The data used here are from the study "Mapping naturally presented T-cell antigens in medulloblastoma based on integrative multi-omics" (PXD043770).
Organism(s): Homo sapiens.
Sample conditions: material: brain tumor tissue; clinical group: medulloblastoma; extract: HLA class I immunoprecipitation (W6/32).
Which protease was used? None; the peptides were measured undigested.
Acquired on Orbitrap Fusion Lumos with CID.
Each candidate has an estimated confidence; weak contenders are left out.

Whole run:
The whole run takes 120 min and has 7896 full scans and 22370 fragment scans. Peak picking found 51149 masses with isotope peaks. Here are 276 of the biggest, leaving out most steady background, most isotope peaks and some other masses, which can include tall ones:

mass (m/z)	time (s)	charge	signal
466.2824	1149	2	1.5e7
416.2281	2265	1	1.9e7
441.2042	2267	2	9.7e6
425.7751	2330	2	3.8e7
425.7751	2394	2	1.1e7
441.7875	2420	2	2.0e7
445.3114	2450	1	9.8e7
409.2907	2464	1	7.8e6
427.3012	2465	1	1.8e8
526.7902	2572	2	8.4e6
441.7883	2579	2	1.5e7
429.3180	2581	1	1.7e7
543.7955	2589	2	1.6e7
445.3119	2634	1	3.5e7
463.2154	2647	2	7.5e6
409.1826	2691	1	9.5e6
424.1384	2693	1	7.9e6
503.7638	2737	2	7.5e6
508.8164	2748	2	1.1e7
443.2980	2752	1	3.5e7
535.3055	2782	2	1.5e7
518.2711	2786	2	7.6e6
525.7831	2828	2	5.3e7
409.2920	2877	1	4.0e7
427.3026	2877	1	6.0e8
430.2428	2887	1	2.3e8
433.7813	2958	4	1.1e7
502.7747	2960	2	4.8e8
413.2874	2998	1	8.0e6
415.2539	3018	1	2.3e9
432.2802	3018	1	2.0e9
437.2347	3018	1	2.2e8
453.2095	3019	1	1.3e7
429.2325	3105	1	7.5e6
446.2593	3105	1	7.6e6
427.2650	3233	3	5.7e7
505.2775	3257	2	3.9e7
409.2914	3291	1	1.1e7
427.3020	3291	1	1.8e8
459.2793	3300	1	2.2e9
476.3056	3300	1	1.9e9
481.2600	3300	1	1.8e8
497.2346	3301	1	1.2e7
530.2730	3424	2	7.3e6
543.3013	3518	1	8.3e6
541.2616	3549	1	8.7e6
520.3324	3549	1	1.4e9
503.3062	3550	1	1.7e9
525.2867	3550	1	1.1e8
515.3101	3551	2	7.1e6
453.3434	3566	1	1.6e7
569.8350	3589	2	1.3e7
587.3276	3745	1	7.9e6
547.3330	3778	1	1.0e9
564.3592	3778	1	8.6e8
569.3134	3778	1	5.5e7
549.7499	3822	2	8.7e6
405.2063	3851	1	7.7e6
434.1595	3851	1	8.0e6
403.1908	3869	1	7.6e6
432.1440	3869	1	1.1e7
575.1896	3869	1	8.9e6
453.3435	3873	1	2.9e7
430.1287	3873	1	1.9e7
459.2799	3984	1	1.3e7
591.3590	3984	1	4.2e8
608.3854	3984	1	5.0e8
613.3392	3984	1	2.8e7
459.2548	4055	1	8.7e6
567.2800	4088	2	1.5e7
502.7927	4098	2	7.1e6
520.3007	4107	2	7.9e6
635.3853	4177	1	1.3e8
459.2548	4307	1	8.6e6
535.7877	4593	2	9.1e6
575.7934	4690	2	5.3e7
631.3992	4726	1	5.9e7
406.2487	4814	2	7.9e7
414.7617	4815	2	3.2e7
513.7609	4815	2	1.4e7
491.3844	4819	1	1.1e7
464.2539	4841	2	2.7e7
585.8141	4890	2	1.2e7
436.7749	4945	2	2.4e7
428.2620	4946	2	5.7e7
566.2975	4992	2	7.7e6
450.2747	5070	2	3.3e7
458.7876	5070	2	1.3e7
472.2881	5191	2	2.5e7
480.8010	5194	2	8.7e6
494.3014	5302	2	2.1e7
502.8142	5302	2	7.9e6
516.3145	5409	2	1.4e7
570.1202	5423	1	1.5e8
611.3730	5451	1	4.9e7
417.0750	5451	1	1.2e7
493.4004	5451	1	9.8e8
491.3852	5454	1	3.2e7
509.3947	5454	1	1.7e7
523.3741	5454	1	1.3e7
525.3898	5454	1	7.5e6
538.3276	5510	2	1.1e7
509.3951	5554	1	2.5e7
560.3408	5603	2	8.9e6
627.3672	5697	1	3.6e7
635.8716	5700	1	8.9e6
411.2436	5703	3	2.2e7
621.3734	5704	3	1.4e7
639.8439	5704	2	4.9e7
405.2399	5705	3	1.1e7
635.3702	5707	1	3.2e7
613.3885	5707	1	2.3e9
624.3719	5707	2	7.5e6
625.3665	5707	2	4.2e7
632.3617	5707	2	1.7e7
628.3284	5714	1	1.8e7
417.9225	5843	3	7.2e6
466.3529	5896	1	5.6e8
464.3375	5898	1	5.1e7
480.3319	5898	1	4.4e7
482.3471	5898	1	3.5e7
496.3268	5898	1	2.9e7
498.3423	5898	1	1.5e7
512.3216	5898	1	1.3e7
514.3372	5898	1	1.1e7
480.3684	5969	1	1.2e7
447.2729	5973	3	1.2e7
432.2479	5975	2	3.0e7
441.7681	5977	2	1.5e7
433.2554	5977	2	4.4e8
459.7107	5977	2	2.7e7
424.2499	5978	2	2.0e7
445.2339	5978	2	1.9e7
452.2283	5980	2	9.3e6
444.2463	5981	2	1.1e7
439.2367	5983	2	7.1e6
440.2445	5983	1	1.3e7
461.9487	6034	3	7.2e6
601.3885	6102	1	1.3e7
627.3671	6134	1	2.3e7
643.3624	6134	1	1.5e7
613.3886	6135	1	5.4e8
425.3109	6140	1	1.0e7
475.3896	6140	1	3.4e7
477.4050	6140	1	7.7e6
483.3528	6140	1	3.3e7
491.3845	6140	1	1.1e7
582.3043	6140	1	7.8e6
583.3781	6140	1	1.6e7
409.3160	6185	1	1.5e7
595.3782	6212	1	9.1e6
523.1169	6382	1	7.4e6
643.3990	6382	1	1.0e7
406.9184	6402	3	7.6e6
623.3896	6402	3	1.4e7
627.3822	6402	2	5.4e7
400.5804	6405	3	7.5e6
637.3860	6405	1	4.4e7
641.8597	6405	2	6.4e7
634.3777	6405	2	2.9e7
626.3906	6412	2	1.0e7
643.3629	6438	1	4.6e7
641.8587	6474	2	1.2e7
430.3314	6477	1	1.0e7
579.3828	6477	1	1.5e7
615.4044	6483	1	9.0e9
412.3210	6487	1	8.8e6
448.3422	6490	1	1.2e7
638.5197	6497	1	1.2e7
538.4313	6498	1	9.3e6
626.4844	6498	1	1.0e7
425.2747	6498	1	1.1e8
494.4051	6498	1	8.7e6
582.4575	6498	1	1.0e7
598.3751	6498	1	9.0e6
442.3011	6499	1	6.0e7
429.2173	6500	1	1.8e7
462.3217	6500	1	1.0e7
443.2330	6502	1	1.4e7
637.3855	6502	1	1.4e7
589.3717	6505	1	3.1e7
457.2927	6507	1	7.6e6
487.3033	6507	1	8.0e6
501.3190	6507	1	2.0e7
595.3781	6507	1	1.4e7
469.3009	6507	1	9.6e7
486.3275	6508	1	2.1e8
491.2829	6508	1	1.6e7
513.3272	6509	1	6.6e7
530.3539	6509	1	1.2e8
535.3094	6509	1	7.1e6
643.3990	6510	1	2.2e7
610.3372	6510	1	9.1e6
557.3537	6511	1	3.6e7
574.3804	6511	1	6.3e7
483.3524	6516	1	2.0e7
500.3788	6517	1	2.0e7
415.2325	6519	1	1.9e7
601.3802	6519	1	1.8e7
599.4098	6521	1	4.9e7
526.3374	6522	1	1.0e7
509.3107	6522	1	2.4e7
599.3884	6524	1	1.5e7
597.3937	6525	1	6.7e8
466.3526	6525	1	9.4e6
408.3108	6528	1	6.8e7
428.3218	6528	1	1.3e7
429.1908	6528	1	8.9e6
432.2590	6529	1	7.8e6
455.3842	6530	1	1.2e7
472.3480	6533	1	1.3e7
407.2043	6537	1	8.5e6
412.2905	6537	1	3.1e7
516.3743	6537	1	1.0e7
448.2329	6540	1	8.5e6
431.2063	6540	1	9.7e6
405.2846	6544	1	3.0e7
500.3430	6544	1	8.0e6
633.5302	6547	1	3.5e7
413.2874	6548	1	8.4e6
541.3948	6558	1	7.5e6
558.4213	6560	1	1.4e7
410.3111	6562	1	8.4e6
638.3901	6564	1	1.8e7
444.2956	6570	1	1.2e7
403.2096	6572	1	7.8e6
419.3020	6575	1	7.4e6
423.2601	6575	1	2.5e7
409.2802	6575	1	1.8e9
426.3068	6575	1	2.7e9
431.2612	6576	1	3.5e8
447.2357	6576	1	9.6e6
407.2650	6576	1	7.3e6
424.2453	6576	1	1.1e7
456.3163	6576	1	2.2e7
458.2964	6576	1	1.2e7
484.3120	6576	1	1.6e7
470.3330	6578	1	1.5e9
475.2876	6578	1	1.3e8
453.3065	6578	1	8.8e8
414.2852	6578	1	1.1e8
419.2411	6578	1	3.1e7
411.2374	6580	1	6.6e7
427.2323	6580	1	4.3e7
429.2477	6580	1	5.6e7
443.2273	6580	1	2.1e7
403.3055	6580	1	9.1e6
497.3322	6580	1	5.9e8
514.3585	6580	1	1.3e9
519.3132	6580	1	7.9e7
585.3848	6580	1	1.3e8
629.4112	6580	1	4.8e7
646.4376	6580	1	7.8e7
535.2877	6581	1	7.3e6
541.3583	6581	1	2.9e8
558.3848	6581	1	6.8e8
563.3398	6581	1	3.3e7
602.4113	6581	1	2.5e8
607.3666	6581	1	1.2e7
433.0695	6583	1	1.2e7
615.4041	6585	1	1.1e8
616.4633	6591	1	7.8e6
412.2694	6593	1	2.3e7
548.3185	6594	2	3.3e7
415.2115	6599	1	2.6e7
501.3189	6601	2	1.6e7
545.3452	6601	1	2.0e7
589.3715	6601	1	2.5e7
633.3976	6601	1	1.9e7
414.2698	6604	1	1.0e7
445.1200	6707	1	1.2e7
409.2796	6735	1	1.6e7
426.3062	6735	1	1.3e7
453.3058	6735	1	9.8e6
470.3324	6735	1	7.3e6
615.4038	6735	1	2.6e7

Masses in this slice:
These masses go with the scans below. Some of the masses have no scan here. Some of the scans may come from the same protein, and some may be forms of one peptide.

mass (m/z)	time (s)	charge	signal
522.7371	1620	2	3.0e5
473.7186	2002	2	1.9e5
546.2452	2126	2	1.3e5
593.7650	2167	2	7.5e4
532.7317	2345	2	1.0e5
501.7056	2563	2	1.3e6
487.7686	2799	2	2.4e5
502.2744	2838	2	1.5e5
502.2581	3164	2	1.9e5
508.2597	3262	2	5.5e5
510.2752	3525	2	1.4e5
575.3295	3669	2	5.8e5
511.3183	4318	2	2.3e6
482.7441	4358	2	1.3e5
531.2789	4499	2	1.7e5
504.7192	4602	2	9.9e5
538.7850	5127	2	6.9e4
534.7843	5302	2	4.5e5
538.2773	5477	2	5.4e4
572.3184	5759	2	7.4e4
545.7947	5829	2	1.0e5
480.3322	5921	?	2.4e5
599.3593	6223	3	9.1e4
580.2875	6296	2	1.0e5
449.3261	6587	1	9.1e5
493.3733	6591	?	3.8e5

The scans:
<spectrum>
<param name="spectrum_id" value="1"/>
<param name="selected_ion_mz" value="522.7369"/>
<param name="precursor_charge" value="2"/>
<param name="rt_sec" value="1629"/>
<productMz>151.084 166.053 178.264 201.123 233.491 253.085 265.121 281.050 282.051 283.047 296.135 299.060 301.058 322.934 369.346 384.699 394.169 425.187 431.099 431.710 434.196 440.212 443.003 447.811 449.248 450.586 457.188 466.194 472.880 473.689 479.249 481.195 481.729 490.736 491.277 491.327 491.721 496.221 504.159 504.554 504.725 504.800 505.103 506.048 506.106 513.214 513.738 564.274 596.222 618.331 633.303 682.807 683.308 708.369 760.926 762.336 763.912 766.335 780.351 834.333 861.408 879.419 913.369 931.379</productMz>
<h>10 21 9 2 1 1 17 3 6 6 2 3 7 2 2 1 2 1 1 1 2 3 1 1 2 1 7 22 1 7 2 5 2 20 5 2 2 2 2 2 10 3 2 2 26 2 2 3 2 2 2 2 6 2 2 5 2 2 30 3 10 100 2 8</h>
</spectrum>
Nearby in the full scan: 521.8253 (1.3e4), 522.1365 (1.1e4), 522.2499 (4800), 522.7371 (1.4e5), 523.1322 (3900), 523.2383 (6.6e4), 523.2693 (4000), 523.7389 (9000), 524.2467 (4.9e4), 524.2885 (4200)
Best candidate: IPTHDSEVM(+15.99) [secure]
Marked peaks:
| m/z | ion |
|---|---|
| 166.053 | y1 |
| 201.123 | y2-CH4SO |
| 265.121 | y2 |
| 434.196 | y8-CH4SO(2+) |
| 440.212 | b8(2+) |
| 449.248 | b4 |
| 457.188 | y8-H2O(2+) |
| 466.194 | y8(2+) |
| 481.195 | y4 |
| 490.736 | precursor-CH4SO(2+) |
| 564.274 | b5 |
| 596.222 | y5 |
| 633.303 | b6-H2O |
| 762.336 | b7-H2O |
| 780.351 | b7 |
| 834.333 | y7 |
| 861.408 | b8-H2O |
| 879.419 | b8 |
| 913.369 | y8-H2O |
| 931.379 | y8 |

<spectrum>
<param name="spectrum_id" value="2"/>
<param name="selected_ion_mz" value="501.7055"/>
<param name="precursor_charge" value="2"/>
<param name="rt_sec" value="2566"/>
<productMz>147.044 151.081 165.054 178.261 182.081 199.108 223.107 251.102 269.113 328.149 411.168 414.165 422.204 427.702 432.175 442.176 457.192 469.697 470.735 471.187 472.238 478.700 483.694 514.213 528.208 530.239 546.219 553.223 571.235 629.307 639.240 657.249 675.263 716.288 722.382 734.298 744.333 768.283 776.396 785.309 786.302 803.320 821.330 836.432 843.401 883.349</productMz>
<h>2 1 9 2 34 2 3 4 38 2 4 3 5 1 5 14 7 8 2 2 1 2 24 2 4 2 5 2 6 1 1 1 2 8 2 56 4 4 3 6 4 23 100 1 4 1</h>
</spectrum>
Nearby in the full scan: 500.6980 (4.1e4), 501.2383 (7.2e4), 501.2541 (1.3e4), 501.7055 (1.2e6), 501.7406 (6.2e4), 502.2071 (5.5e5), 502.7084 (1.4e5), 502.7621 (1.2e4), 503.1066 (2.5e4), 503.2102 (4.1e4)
Best candidate: TPEEGGYSY [secure]
Marked peaks:
| m/z | ion |
|---|---|
| 182.081 | y1 |
| 199.108 | b2 |
| 251.102 | y2-H2O |
| 269.113 | y2 |
| 328.149 | b3 |
| 414.165 | y3-H2O |
| 432.175 | y3 |
| 457.192 | b4 |
| 471.187 | y4-H2O |
| 514.213 | b5 |
| 528.208 | y5-H2O |
| 546.219 | y5 |
| 553.223 | b6-H2O |
| 571.235 | b6 |
| 657.249 | y6-H2O |
| 675.263 | y6 |
| 716.288 | b7-H2O |
| 734.298 | b7 |
| 803.320 | b8-H2O |
| 821.330 | b8 |
| 883.349 | y8-H2O |
Probable second peptide in the scan: SAVDVHINM(+15.99) [z=2] - b5 472.238, y4 530.239, y5 629.307, b7 722.382, y6 744.333, y7 843.401

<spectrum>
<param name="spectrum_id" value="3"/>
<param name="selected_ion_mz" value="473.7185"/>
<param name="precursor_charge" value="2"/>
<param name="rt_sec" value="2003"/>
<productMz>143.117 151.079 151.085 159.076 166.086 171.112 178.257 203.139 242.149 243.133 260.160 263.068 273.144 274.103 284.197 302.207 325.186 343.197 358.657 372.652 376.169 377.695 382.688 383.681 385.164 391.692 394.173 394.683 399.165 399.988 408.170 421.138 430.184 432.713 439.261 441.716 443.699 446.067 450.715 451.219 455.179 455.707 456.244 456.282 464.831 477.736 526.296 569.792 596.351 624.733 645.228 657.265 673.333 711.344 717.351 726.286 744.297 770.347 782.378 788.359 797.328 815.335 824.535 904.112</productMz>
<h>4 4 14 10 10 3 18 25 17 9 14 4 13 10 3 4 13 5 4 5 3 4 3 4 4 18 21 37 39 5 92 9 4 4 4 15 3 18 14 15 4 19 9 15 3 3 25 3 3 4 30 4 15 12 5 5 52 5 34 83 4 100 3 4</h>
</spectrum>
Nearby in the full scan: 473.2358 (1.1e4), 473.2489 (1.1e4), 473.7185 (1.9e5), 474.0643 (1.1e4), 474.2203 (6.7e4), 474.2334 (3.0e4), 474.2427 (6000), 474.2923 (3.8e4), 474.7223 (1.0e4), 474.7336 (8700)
Best candidate: SADM(+15.99)SHVAL [secure]
Marked peaks:
| m/z | ion |
|---|---|
| 143.117 | internal VA-CO |
| 159.076 | b2 |
| 171.112 | internal VA |
| 203.139 | y2 |
| 263.068 | internal DM(+15.99) |
| 274.103 | b3 |
| 284.197 | y3-H2O |
| 302.207 | y3 |
| 372.652 | b7(2+) |
| 394.683 | y7(2+) |
| 399.165 | b8-H2O(2+) |
| 408.170 | b8(2+) |
| 421.138 | b4 |
| 439.261 | y4 |
| 441.716 | precursor-CH4SO(2+) |
| 526.296 | y5 |
| 645.228 | b6 |
| 673.333 | y6 |
| 726.286 | b7-H2O |
| 744.297 | b7 |
| 770.347 | y7-H2O |
| 788.359 | y7 |
| 797.328 | b8-H2O |
| 815.335 | b8 |

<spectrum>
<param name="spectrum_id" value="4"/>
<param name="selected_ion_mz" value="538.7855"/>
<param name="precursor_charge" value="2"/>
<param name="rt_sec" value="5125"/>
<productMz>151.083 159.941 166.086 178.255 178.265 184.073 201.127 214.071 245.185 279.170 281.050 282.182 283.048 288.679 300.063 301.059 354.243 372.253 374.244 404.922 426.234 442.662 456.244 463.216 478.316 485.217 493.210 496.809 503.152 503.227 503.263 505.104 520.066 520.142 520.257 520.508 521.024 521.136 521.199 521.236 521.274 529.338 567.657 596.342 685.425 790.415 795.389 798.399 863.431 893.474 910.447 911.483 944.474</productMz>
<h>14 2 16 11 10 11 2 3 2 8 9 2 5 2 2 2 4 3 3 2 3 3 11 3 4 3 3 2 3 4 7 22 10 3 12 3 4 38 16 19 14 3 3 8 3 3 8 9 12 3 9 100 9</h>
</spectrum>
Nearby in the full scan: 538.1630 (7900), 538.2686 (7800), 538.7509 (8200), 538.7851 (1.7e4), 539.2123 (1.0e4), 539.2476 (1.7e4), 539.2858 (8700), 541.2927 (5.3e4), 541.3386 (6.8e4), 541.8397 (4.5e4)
Best candidate: APIGSGLSDLF [secure]
Marked peaks:
| m/z | ion |
|---|---|
| 166.086 | y1 |
| 279.170 | y2 |
| 282.182 | b3 |
| 426.234 | b5 |
| 463.216 | y4-H2O |
| 596.342 | b7 |
| 795.389 | y8 |
| 798.399 | b9 |
| 893.474 | b10-H2O |
| 911.483 | b10 |

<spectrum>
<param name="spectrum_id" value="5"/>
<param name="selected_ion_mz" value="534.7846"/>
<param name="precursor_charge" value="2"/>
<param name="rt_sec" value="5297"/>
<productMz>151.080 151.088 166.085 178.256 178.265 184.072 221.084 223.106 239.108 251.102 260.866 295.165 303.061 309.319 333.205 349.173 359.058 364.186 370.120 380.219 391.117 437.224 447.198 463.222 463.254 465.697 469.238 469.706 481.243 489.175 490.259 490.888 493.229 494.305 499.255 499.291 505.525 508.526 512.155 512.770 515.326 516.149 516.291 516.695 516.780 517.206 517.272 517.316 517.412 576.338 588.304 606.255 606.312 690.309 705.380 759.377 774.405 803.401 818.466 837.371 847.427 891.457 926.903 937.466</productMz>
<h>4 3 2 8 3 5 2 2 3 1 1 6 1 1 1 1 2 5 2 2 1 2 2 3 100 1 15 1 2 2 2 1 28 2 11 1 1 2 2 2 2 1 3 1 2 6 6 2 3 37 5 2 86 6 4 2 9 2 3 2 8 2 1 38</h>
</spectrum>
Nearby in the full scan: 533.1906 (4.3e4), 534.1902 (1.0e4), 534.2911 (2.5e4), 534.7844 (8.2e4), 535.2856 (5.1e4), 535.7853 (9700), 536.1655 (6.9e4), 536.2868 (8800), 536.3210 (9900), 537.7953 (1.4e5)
Best candidate: SYIELPAYL [secure]
Marked peaks:
| m/z | ion |
|---|---|
| 223.106 | a2 |
| 251.102 | b2 |
| 295.165 | y2 |
| 364.186 | b3 |
| 463.254 | y4 |
| 493.229 | b4 |
| 576.338 | y5 |
| 588.304 | b5-H2O |
| 606.312 | b5 |
| 705.380 | y6 |
| 774.405 | b7 |
| 818.466 | y7 |
| 937.466 | b8 |

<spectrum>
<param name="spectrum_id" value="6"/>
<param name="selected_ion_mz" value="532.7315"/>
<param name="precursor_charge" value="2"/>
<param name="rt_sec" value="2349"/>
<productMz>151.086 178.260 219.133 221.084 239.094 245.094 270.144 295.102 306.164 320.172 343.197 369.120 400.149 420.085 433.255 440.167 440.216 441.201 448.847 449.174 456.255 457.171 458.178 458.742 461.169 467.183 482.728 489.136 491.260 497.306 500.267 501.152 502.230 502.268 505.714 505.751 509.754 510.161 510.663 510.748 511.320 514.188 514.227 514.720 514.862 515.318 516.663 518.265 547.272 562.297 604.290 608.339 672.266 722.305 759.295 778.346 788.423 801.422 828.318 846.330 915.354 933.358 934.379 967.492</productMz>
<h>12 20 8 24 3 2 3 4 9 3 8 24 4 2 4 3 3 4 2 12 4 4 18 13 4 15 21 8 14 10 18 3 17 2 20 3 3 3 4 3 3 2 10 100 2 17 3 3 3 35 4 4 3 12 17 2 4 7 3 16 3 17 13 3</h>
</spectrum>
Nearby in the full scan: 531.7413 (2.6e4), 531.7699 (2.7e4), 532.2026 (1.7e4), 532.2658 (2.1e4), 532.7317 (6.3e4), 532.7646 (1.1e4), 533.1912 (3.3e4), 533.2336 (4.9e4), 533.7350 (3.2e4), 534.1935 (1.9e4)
Best candidate: M(+15.99)PDTGPGSSSL [probable]
Marked peaks:
| m/z | ion |
|---|---|
| 219.133 | y2 |
| 245.094 | b2 |
| 306.164 | y3 |
| 461.169 | b4 |
| 547.272 | y6 |
| 604.290 | y7 |
| 672.266 | b7 |
| 759.295 | b8 |
| 828.318 | b9-H2O |
| 846.330 | b9 |
| 915.354 | b10-H2O |
| 933.358 | b10 |

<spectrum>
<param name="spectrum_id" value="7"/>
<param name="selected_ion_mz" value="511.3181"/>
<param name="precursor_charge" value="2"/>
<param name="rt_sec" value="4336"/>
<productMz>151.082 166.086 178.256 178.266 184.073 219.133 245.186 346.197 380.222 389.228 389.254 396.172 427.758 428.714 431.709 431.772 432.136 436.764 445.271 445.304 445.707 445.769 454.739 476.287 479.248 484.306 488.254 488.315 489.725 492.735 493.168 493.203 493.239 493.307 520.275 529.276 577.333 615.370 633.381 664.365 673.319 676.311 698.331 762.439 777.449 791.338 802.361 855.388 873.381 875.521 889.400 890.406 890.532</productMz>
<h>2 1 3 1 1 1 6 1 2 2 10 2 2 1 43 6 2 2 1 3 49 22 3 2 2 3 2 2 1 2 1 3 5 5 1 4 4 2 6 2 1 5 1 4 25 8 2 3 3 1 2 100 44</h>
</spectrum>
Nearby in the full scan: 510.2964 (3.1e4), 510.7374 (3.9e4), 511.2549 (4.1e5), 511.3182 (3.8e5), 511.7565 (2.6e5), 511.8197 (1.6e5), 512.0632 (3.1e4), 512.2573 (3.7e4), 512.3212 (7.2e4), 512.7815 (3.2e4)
Best candidate: KFISTSLLL [secure]
Marked peaks:
| m/z | ion |
|---|---|
| 245.186 | y2 |
| 380.222 | b7-H2O(2+) |
| 389.228 | b7(2+) |
| 389.254 | b3 |
| 436.764 | b8-H2O(2+) |
| 445.304 | y4 |
| 445.769 | b8(2+) |
| 476.287 | b4 |
| 577.333 | b5 |
| 615.370 | y6-H2O |
| 633.381 | y6 |
| 664.365 | b6 |
| 777.449 | b7 |
| 875.521 | y8-H2O |
| 890.532 | b8 |
Probable second peptide in the scan: FPANVM(+15.99)DVI [z=2] - y3 346.197, b5 529.276, b6 676.311, b7 791.338, b8 890.406

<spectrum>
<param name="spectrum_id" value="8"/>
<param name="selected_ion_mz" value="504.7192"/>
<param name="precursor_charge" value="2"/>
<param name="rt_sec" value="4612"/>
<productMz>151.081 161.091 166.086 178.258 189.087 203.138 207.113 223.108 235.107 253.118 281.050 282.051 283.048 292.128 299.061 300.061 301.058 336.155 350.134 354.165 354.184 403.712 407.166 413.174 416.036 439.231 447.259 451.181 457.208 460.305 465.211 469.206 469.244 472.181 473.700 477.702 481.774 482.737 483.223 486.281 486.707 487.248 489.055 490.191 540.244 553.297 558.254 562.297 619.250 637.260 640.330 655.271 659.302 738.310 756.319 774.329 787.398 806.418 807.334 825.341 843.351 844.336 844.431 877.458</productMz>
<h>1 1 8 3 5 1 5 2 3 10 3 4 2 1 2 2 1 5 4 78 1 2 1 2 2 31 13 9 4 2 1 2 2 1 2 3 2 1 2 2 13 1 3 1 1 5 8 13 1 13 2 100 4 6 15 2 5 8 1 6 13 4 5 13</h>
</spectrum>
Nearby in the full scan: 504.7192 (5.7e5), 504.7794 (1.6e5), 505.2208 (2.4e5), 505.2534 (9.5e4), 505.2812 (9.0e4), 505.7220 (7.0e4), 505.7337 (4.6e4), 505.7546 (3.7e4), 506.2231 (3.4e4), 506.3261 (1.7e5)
Best candidate: SFDTGFTSF [secure]
Marked peaks:
| m/z | ion |
|---|---|
| 161.091 | internal TS-CO |
| 166.086 | y1 |
| 189.087 | internal TS |
| 207.113 | a2 |
| 235.107 | b2 |
| 253.118 | y2 |
| 336.155 | y3-H2O |
| 350.134 | b3 |
| 354.165 | y3 |
| 451.181 | b4 |
| 483.223 | y4-H2O |
| 490.191 | b5-H2O |
| 540.244 | y5-H2O |
| 558.254 | y5 |
| 637.260 | b6-H2O |
| 655.271 | b6 |
| 659.302 | y6 |
| 738.310 | b7-H2O |
| 756.319 | b7 |
| 774.329 | y7 |
| 825.341 | b8-H2O |
| 843.351 | b8 |

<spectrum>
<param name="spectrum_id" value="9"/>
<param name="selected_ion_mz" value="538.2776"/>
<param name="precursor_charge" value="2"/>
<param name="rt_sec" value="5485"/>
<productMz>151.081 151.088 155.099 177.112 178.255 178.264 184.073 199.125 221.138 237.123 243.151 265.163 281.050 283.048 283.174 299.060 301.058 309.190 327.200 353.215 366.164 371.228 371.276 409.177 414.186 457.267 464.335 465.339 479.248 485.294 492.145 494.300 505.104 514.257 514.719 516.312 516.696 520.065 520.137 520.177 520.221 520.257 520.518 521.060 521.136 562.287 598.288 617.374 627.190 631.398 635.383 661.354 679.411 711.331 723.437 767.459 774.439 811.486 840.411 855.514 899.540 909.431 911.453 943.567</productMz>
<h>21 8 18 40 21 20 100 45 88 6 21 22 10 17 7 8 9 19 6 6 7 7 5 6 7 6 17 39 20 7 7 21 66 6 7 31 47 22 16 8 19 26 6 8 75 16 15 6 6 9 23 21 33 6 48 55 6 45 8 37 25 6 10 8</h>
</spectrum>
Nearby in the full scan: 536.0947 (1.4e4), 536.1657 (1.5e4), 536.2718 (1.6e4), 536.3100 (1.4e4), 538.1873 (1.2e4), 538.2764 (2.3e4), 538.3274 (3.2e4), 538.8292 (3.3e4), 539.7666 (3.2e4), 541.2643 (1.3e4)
Best candidate: SYAYILEAF-(-0.98) [uncertain]
Marked peaks:
| m/z | ion |
|---|---|
| 598.288 | b5 |
| 840.411 | b7 |
| 911.453 | b8 |

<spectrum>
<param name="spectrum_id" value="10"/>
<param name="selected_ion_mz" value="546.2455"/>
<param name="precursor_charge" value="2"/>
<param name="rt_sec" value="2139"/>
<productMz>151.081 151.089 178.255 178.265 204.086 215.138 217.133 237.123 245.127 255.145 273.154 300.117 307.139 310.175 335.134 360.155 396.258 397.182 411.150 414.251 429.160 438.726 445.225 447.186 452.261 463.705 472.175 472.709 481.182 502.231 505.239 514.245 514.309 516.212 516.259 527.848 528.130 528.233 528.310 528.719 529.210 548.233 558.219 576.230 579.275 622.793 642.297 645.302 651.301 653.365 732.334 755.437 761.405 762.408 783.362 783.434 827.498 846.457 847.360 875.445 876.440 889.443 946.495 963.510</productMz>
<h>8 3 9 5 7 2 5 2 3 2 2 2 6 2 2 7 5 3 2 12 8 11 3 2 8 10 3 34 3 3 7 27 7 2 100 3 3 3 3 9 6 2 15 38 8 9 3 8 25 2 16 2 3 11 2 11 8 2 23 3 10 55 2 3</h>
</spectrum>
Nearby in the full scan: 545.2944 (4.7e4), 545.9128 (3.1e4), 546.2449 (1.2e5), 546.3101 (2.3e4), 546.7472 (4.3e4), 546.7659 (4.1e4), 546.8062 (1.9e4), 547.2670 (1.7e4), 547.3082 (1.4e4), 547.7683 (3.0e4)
Best candidate: FPDSEPPRM(+15.99) [secure]
Marked peaks:
| m/z | ion |
|---|---|
| 217.133 | a2 |
| 245.127 | b2 |
| 300.117 | internal PDS |
| 360.155 | b3 |
| 429.160 | internal PDSE |
| 447.186 | b4 |
| 452.261 | y4-CH4SO |
| 463.705 | y8-H2O(2+) |
| 472.709 | y8(2+) |
| 514.245 | precursor-CH4SO(2+) |
| 516.259 | y4 |
| 548.233 | a5 |
| 558.219 | b5-H2O |
| 576.230 | b5 |
| 645.302 | y5 |
| 732.334 | y6 |
| 783.362 | y7-CH4SO |
| 847.360 | y7 |

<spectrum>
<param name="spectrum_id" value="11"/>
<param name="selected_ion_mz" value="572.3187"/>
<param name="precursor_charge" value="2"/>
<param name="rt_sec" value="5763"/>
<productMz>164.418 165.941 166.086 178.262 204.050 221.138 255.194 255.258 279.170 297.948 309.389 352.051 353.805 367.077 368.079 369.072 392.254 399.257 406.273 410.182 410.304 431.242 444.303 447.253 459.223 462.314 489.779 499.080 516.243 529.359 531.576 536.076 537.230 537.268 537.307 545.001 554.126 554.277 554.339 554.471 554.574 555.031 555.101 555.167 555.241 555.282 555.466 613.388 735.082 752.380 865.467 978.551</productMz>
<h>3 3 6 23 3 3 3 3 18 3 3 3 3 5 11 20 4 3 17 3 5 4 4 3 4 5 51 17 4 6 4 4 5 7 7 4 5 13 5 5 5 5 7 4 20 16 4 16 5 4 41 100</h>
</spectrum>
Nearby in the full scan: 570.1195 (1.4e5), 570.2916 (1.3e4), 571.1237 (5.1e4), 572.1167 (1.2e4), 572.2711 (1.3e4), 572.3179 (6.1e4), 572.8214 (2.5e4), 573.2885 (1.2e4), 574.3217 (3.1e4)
Best candidate: IPLDDPTLLF [probable]
Marked peaks:
| m/z | ion |
|---|---|
| 166.086 | y1 |
| 279.170 | y2 |
| 392.254 | y3 |
| 554.277 | b5 |
| 752.380 | b7 |
| 865.467 | b8 |
| 978.551 | b9 |

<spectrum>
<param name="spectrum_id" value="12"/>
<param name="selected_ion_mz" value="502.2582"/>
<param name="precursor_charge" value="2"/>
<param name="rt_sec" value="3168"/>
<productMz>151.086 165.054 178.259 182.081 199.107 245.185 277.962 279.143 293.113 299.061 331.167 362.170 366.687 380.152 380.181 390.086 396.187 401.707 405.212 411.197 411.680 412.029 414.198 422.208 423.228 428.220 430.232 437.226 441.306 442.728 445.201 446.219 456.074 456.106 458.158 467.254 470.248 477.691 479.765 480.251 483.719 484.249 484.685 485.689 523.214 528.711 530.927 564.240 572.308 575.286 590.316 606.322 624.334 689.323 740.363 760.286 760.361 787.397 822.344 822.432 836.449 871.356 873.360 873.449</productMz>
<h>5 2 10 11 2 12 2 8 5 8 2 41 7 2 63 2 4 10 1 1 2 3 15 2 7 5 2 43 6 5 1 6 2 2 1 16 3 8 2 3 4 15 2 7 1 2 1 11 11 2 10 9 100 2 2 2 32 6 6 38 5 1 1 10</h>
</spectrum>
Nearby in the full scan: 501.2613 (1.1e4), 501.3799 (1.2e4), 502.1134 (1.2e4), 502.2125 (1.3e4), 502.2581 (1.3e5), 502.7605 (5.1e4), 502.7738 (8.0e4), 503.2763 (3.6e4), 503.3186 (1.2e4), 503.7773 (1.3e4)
Best candidate: TPSQPLPTY [secure]
Marked peaks:
| m/z | ion |
|---|---|
| 182.081 | y1 |
| 199.107 | b2 |
| 362.170 | y3-H2O |
| 380.181 | y3 |
| 396.187 | b4-H2O |
| 414.198 | b4 |
| 572.308 | y5-H2O |
| 590.316 | y5 |
| 606.322 | b6-H2O |
| 624.334 | b6 |
| 787.397 | y7-H2O |
| 822.432 | b8 |

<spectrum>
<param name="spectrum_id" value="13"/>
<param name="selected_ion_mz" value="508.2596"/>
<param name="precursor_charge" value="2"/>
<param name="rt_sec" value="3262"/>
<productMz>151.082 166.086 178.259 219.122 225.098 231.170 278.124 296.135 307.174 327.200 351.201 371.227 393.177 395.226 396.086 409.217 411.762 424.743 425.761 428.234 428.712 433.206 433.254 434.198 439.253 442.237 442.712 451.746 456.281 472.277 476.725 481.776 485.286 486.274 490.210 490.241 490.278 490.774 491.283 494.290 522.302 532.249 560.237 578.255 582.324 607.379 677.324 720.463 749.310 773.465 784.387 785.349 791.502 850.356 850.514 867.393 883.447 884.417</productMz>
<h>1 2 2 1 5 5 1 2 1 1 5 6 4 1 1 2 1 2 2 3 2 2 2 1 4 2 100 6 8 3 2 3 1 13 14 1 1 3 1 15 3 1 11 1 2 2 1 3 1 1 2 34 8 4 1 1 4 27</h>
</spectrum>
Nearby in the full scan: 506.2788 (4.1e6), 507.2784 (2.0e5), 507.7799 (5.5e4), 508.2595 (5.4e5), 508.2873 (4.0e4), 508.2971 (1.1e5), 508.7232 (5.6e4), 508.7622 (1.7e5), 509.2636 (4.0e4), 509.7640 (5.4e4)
Best candidate: IPM(+15.99)SDPQVL [probable]
Marked peaks:
| m/z | ion |
|---|---|
| 231.170 | y2 |
| 439.253 | y4-NH3 |
| 456.281 | y4 |
| 560.237 | b5 |
| 785.349 | b7 |
| 867.393 | b8-NH3 |
| 884.417 | b8 |

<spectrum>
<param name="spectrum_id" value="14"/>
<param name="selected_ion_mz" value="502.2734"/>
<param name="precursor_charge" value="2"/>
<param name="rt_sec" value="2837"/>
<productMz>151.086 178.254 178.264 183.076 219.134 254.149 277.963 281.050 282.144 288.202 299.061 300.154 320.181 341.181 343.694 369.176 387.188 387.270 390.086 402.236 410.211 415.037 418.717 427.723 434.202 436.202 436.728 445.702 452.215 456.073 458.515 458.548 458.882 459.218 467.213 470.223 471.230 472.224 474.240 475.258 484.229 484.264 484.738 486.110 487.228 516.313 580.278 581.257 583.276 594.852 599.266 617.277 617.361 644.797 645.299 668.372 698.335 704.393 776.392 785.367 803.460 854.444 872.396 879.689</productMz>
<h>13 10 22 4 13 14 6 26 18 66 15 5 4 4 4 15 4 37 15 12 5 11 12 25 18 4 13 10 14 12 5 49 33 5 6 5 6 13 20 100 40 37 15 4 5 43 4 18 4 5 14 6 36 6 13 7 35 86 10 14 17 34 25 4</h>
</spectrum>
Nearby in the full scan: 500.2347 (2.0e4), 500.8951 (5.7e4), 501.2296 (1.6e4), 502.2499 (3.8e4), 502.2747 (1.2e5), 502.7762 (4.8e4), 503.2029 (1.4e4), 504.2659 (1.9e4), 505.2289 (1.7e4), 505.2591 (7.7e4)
Best candidate: EAVSTEVRL [secure]
Marked peaks:
| m/z | ion |
|---|---|
| 183.076 | b2-H2O |
| 282.144 | b3-H2O |
| 288.202 | y2 |
| 300.154 | b3 |
| 343.694 | y6-H2O(2+) |
| 369.176 | b4-H2O |
| 387.188 | b4 |
| 387.270 | y3 |
| 402.236 | y7(2+) |
| 427.723 | b8-H2O(2+) |
| 436.728 | b8(2+) |
| 470.223 | b5-H2O |
| 516.313 | y4 |
| 599.266 | b6-H2O |
| 617.277 | b6 |
| 617.361 | y5 |
| 698.335 | b7-H2O |
| 704.393 | y6 |
| 803.460 | y7 |

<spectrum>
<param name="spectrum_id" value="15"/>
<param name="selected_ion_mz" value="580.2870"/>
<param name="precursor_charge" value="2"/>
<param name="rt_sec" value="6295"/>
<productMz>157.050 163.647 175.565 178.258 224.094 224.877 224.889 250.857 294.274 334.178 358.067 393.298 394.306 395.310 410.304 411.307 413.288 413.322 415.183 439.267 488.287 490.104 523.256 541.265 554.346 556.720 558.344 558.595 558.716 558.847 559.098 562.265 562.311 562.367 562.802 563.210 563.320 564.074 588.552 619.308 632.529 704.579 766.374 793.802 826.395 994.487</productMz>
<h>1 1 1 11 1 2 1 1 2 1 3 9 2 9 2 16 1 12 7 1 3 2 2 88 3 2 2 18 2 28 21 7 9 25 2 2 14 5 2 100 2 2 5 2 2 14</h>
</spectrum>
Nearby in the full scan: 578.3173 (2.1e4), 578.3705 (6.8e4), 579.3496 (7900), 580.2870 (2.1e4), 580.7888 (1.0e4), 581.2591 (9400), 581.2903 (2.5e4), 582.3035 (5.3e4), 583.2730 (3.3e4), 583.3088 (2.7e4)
Best candidate: VYADGIFDLF [probable]
Marked peaks:
| m/z | ion |
|---|---|
| 334.178 | b3 |
| 523.256 | y4-H2O |
| 541.265 | y4 |
| 619.308 | b6 |
| 766.374 | b7 |
| 826.395 | y7 |
| 994.487 | b9 |

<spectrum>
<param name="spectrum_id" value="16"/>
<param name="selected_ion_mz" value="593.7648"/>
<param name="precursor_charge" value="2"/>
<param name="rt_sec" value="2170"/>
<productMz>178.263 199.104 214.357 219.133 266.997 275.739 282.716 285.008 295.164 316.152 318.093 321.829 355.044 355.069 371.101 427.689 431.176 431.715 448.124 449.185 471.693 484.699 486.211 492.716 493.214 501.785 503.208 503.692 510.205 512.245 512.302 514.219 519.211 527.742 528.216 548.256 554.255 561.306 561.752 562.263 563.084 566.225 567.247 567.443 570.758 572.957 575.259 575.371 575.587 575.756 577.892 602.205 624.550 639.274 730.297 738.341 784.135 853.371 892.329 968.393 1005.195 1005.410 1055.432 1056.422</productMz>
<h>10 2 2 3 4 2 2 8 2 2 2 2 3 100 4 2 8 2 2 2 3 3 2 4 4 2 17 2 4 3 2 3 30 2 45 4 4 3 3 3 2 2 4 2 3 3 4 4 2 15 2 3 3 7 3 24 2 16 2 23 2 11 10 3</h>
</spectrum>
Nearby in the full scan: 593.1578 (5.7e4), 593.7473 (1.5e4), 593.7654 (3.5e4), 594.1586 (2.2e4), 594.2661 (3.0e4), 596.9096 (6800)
Best candidate: SPHSTEVDDSL [secure]
Marked peaks:
| m/z | ion |
|---|---|
| 219.133 | y2 |
| 316.152 | y3-H2O |
| 318.093 | internal DDS |
| 431.176 | y4-H2O |
| 449.185 | y4 |
| 484.699 | b9(2+) |
| 492.716 | y9-H2O(2+) |
| 493.214 | y9-H2O(2+) M+1 |
| 519.211 | b10-H2O(2+) |
| 528.216 | b10(2+) |
| 548.256 | y5 |
| 639.274 | b6 |
| 738.341 | b7 |
| 853.371 | b8 |
| 968.393 | b9 |
| 1055.432 | b10 |

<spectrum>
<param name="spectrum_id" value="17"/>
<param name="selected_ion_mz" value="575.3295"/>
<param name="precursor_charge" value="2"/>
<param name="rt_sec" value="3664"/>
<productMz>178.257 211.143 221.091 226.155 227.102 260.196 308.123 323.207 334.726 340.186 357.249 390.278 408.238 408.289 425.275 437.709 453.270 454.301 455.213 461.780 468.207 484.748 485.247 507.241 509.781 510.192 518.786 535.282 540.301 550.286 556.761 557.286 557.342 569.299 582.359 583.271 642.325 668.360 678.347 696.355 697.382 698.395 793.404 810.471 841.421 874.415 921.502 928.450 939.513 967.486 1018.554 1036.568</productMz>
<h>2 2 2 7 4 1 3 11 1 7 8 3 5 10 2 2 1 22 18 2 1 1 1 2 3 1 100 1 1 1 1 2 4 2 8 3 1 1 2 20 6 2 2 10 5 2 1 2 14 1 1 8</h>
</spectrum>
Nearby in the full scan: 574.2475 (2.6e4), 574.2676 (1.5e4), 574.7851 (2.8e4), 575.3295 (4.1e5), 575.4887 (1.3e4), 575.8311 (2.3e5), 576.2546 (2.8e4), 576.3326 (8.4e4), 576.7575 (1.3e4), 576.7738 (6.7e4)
Best candidate: IPELDQPPKL [secure]
Marked peaks:
| m/z | ion |
|---|---|
| 211.143 | b2 |
| 226.155 | internal PK |
| 227.102 | internal PE |
| 260.196 | y2 |
| 323.207 | internal PPK |
| 340.186 | b3 |
| 357.249 | y3 |
| 425.275 | a4 |
| 453.270 | b4 |
| 454.301 | y4 |
| 455.213 | internal PELD |
| 509.781 | b9(2+) |
| 518.786 | y9(2+) |
| 550.286 | b5-H2O |
| 582.359 | y5 |
| 583.271 | internal PELDQ |
| 668.360 | a6 |
| 678.347 | b6-H2O |
| 696.355 | b6 |
| 697.382 | y6 |
| 793.404 | b7 |
| 810.471 | y7 |
| 921.502 | y8-H2O |
| 939.513 | y8 |
| 1018.554 | b9 |
| 1036.568 | y9 |

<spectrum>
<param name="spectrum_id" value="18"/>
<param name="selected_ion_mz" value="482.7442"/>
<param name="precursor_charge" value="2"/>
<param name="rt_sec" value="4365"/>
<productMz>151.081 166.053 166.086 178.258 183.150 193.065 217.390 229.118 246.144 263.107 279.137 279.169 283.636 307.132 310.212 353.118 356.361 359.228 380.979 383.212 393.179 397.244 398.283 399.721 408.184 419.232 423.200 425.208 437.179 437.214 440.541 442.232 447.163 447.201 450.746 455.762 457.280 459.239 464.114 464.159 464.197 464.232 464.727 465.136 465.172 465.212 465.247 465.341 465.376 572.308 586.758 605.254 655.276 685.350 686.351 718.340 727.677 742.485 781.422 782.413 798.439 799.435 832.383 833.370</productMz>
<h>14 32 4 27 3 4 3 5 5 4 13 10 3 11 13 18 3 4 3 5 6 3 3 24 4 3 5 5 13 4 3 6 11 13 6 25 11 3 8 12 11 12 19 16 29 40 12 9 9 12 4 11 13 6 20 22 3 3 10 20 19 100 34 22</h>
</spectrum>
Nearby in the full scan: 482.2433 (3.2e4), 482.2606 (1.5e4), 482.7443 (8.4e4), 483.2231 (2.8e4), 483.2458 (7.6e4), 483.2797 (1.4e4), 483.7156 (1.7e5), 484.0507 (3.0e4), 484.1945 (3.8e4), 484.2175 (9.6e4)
Best candidate: LPVFDNLM(+15.99) [secure]
Marked peaks:
| m/z | ion |
|---|---|
| 166.053 | y1 |
| 183.150 | a2 |
| 279.137 | y2 |
| 310.212 | b3 |
| 393.179 | y3 |
| 450.746 | precursor-CH4SO(2+) |
| 457.280 | b4 |
| 572.308 | b5 |
| 655.276 | y5 |
| 686.351 | b6 |
| 781.422 | b7-H2O |
| 782.413 | b7-NH3 |
| 799.435 | b7 |

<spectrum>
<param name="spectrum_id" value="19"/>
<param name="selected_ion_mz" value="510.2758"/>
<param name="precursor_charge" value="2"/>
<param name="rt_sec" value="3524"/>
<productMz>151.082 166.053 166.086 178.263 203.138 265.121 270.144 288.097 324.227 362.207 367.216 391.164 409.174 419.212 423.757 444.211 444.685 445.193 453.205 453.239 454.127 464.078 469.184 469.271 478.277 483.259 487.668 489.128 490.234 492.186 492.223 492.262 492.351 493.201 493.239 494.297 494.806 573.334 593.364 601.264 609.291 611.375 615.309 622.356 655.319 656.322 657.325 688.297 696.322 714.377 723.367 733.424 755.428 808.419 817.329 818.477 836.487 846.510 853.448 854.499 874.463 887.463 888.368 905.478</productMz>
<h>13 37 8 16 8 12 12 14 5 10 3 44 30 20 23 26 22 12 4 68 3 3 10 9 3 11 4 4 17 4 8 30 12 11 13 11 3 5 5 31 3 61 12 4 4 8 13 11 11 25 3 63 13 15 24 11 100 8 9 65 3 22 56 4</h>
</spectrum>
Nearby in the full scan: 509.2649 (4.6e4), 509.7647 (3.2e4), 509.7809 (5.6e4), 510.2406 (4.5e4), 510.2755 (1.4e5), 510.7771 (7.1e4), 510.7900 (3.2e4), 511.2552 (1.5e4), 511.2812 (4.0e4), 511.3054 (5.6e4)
Best candidate: LPLSTVGSVM(+15.99) [secure]
Marked peaks:
| m/z | ion |
|---|---|
| 166.053 | y1 |
| 265.121 | y2 |
| 324.227 | b3 |
| 391.164 | y4-H2O |
| 409.174 | y4 |
| 478.277 | precursor-CH4SO(2+) |
| 490.234 | y5-H2O |
| 494.297 | b5-H2O |
| 593.364 | b6-H2O |
| 609.291 | y6 |
| 611.375 | b6 |
| 696.322 | y7 |
| 755.428 | b8 |
| 836.487 | b9-H2O |
| 854.499 | b9 |

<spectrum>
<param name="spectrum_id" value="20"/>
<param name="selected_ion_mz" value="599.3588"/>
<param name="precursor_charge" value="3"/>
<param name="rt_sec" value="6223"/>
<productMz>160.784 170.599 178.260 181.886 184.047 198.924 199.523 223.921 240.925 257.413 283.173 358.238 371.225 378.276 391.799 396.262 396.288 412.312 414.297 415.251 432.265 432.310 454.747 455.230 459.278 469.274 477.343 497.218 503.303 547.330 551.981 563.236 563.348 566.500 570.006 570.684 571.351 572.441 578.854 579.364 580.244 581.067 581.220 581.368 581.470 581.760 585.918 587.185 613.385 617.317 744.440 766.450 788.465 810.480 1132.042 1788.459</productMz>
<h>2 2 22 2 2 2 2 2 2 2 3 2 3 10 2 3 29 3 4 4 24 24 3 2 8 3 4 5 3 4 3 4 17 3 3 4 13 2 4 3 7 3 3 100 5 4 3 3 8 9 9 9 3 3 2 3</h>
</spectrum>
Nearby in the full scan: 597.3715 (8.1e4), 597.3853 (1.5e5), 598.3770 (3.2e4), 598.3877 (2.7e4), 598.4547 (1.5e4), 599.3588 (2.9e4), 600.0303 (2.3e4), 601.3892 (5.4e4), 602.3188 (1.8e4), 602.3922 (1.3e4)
Best candidate: unknown

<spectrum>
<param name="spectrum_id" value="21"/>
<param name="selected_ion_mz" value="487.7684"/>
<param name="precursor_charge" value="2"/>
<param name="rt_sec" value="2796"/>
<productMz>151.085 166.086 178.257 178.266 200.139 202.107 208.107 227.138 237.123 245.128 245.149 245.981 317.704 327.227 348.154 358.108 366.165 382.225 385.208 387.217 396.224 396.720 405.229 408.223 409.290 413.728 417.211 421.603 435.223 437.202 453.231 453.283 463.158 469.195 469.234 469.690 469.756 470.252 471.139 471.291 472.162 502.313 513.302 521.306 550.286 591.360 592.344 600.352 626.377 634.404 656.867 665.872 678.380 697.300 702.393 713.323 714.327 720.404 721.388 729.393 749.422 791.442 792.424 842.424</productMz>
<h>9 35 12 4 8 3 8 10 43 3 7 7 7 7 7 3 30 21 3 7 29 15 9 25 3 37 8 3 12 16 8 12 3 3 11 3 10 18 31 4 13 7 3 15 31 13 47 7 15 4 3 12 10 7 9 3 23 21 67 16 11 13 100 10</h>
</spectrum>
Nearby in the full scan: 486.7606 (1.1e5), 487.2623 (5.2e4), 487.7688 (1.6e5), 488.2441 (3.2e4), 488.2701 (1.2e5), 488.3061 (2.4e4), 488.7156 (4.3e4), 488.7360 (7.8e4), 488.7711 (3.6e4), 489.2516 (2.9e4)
Best candidate: QPAKLAEAF [secure]
Marked peaks:
| m/z | ion |
|---|---|
| 166.086 | y1 |
| 200.139 | internal AK |
| 208.107 | b2-H2O |
| 237.123 | y2 |
| 348.154 | y3-H2O |
| 366.165 | y3 |
| 385.208 | internal LAEA |
| 396.224 | b8-H2O(2+) |
| 396.720 | b8-NH3(2+) |
| 405.229 | b8(2+) |
| 408.223 | b4-NH3 |
| 437.202 | y4 |
| 521.306 | b5-NH3 |
| 550.286 | y5 |
| 591.360 | b6-H2O |
| 592.344 | b6-NH3 |
| 678.380 | y6 |
| 720.404 | b7-H2O |
| 721.388 | b7-NH3 |
| 749.422 | y7 |
| 791.442 | b8-H2O |
| 792.424 | b8-NH3 |

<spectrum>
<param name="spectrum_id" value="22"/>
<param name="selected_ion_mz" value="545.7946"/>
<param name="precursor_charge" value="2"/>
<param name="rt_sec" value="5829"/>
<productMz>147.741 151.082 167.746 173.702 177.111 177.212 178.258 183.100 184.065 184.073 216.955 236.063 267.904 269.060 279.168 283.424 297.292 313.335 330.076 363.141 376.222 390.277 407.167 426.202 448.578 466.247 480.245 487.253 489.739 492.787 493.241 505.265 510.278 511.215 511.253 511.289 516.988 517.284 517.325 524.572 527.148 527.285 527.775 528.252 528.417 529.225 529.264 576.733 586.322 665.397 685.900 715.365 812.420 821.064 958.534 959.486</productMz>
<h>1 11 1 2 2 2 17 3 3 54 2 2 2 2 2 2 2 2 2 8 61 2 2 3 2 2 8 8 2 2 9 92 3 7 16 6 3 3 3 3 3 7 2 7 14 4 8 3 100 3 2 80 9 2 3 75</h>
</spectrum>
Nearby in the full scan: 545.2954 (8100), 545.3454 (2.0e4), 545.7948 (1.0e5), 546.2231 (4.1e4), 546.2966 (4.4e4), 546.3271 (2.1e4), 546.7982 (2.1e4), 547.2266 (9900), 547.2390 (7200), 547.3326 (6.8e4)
Best candidate: LPEFVEPFL [secure]
Marked peaks:
| m/z | ion |
|---|---|
| 279.168 | y2 |
| 376.222 | y3 |
| 487.253 | b4 |
| 505.265 | y4 |
| 586.322 | b5 |
| 715.365 | b6 |
| 812.420 | b7 |
| 959.486 | b8 |

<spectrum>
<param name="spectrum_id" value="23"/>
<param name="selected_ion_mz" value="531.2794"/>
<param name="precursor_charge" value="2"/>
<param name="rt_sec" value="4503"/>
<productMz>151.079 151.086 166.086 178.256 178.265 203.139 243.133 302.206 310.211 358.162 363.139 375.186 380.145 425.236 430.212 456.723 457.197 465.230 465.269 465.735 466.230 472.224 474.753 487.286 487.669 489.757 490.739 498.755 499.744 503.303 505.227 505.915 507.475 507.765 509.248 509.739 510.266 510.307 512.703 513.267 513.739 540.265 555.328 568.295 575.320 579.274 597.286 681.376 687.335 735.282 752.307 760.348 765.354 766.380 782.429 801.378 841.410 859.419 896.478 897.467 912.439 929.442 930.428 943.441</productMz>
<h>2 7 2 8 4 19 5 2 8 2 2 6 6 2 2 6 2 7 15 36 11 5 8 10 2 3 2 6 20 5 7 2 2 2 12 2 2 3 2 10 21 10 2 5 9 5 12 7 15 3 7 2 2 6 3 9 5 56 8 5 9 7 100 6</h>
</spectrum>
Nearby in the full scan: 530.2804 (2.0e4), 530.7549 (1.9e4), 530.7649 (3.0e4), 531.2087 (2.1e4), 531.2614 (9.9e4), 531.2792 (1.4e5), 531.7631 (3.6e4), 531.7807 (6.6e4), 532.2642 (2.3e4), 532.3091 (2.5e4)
Best candidate: EPELQYVAL [probable]
Marked peaks:
| m/z | ion |
|---|---|
| 203.139 | y2 |
| 302.206 | y3 |
| 465.269 | y4 |
| 579.274 | b5-H2O |
| 597.286 | b5 |
| 760.348 | b6 |
| 841.410 | b7-H2O |
| 859.419 | b7 |
| 912.439 | b8-H2O |
Probable second peptide in the scan: LPVDDFNEL [z=2] - b3 310.211, y3 375.186, b4 425.236, b5 540.265, b6 687.335, y6 752.307, b7 801.378

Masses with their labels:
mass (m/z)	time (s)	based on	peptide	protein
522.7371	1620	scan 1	IPTHDSEVM(+15.99)	MAP1B
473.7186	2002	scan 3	SADM(+15.99)SHVAL	COPA
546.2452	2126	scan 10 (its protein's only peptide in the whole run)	FPDSEPPRM(+15.99)	BCR (rests on one peptide)
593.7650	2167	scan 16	SPHSTEVDDSL	MAP1B
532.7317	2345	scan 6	M(+15.99)PDTGPGSSSL	FGD3
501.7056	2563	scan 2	TPEEGGYSY	MAP1B
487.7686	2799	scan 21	QPAKLAEAF	NDRG1
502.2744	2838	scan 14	EAVSTEVRL	MAP1B
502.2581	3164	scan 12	TPSQPLPTY	RNF213
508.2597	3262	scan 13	IPM(+15.99)SDPQVL	FGD3
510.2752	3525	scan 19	LPLSTVGSVM(+15.99)	AP1B1
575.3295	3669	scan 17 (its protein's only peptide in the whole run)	IPELDQPPKL	GP1BA (rests on one peptide)
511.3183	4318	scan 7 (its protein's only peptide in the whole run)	KFISTSLLL	CXCL13 (rests on one peptide)
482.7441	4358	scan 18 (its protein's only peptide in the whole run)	LPVFDNLM(+15.99)	CTSD (rests on one peptide)
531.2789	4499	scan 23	EPELQYVAL	AP1B1
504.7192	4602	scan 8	SFDTGFTSF	DNAJB6
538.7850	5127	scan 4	APIGSGLSDLF	AP1B1
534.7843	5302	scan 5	SYIELPAYL	LAPTM5
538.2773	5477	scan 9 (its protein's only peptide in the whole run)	SYAYILEAF-(-0.98) (uncertain)	SLC7A7 (or a close relative), if the peptide is right (rests on one peptide)
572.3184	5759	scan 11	IPLDDPTLLF	AARS1
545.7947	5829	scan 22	LPEFVEPFL	PRPF8
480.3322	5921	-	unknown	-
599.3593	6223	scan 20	unknown	-
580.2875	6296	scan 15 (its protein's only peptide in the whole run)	VYADGIFDLF	PCYT1A (or a close relative) (rests on one peptide)
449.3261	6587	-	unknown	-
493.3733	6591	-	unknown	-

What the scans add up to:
- Scans 1, 2, 14 and 16: 4 peptides of Microtubule-associated protein 1B (MAP1B, P46821). These scans cover residues 118-126, 1580-1590, 1949-1957 and 2421-2429 of its 2468 residues.
- Scans 4, 19 and 23: 3 peptides of AP-1 complex subunit beta-1 (AP1B1, Q10567). These scans cover residues 295-303, 693-703 and 795-804 of its 949 residues.
- Scans 6 and 13: 2 peptides of FYVE, RhoGEF and PH domain-containing protein 3 (FGD3, Q5JSP0). These scans cover residues 19-29 and 627-635 of its 725 residues.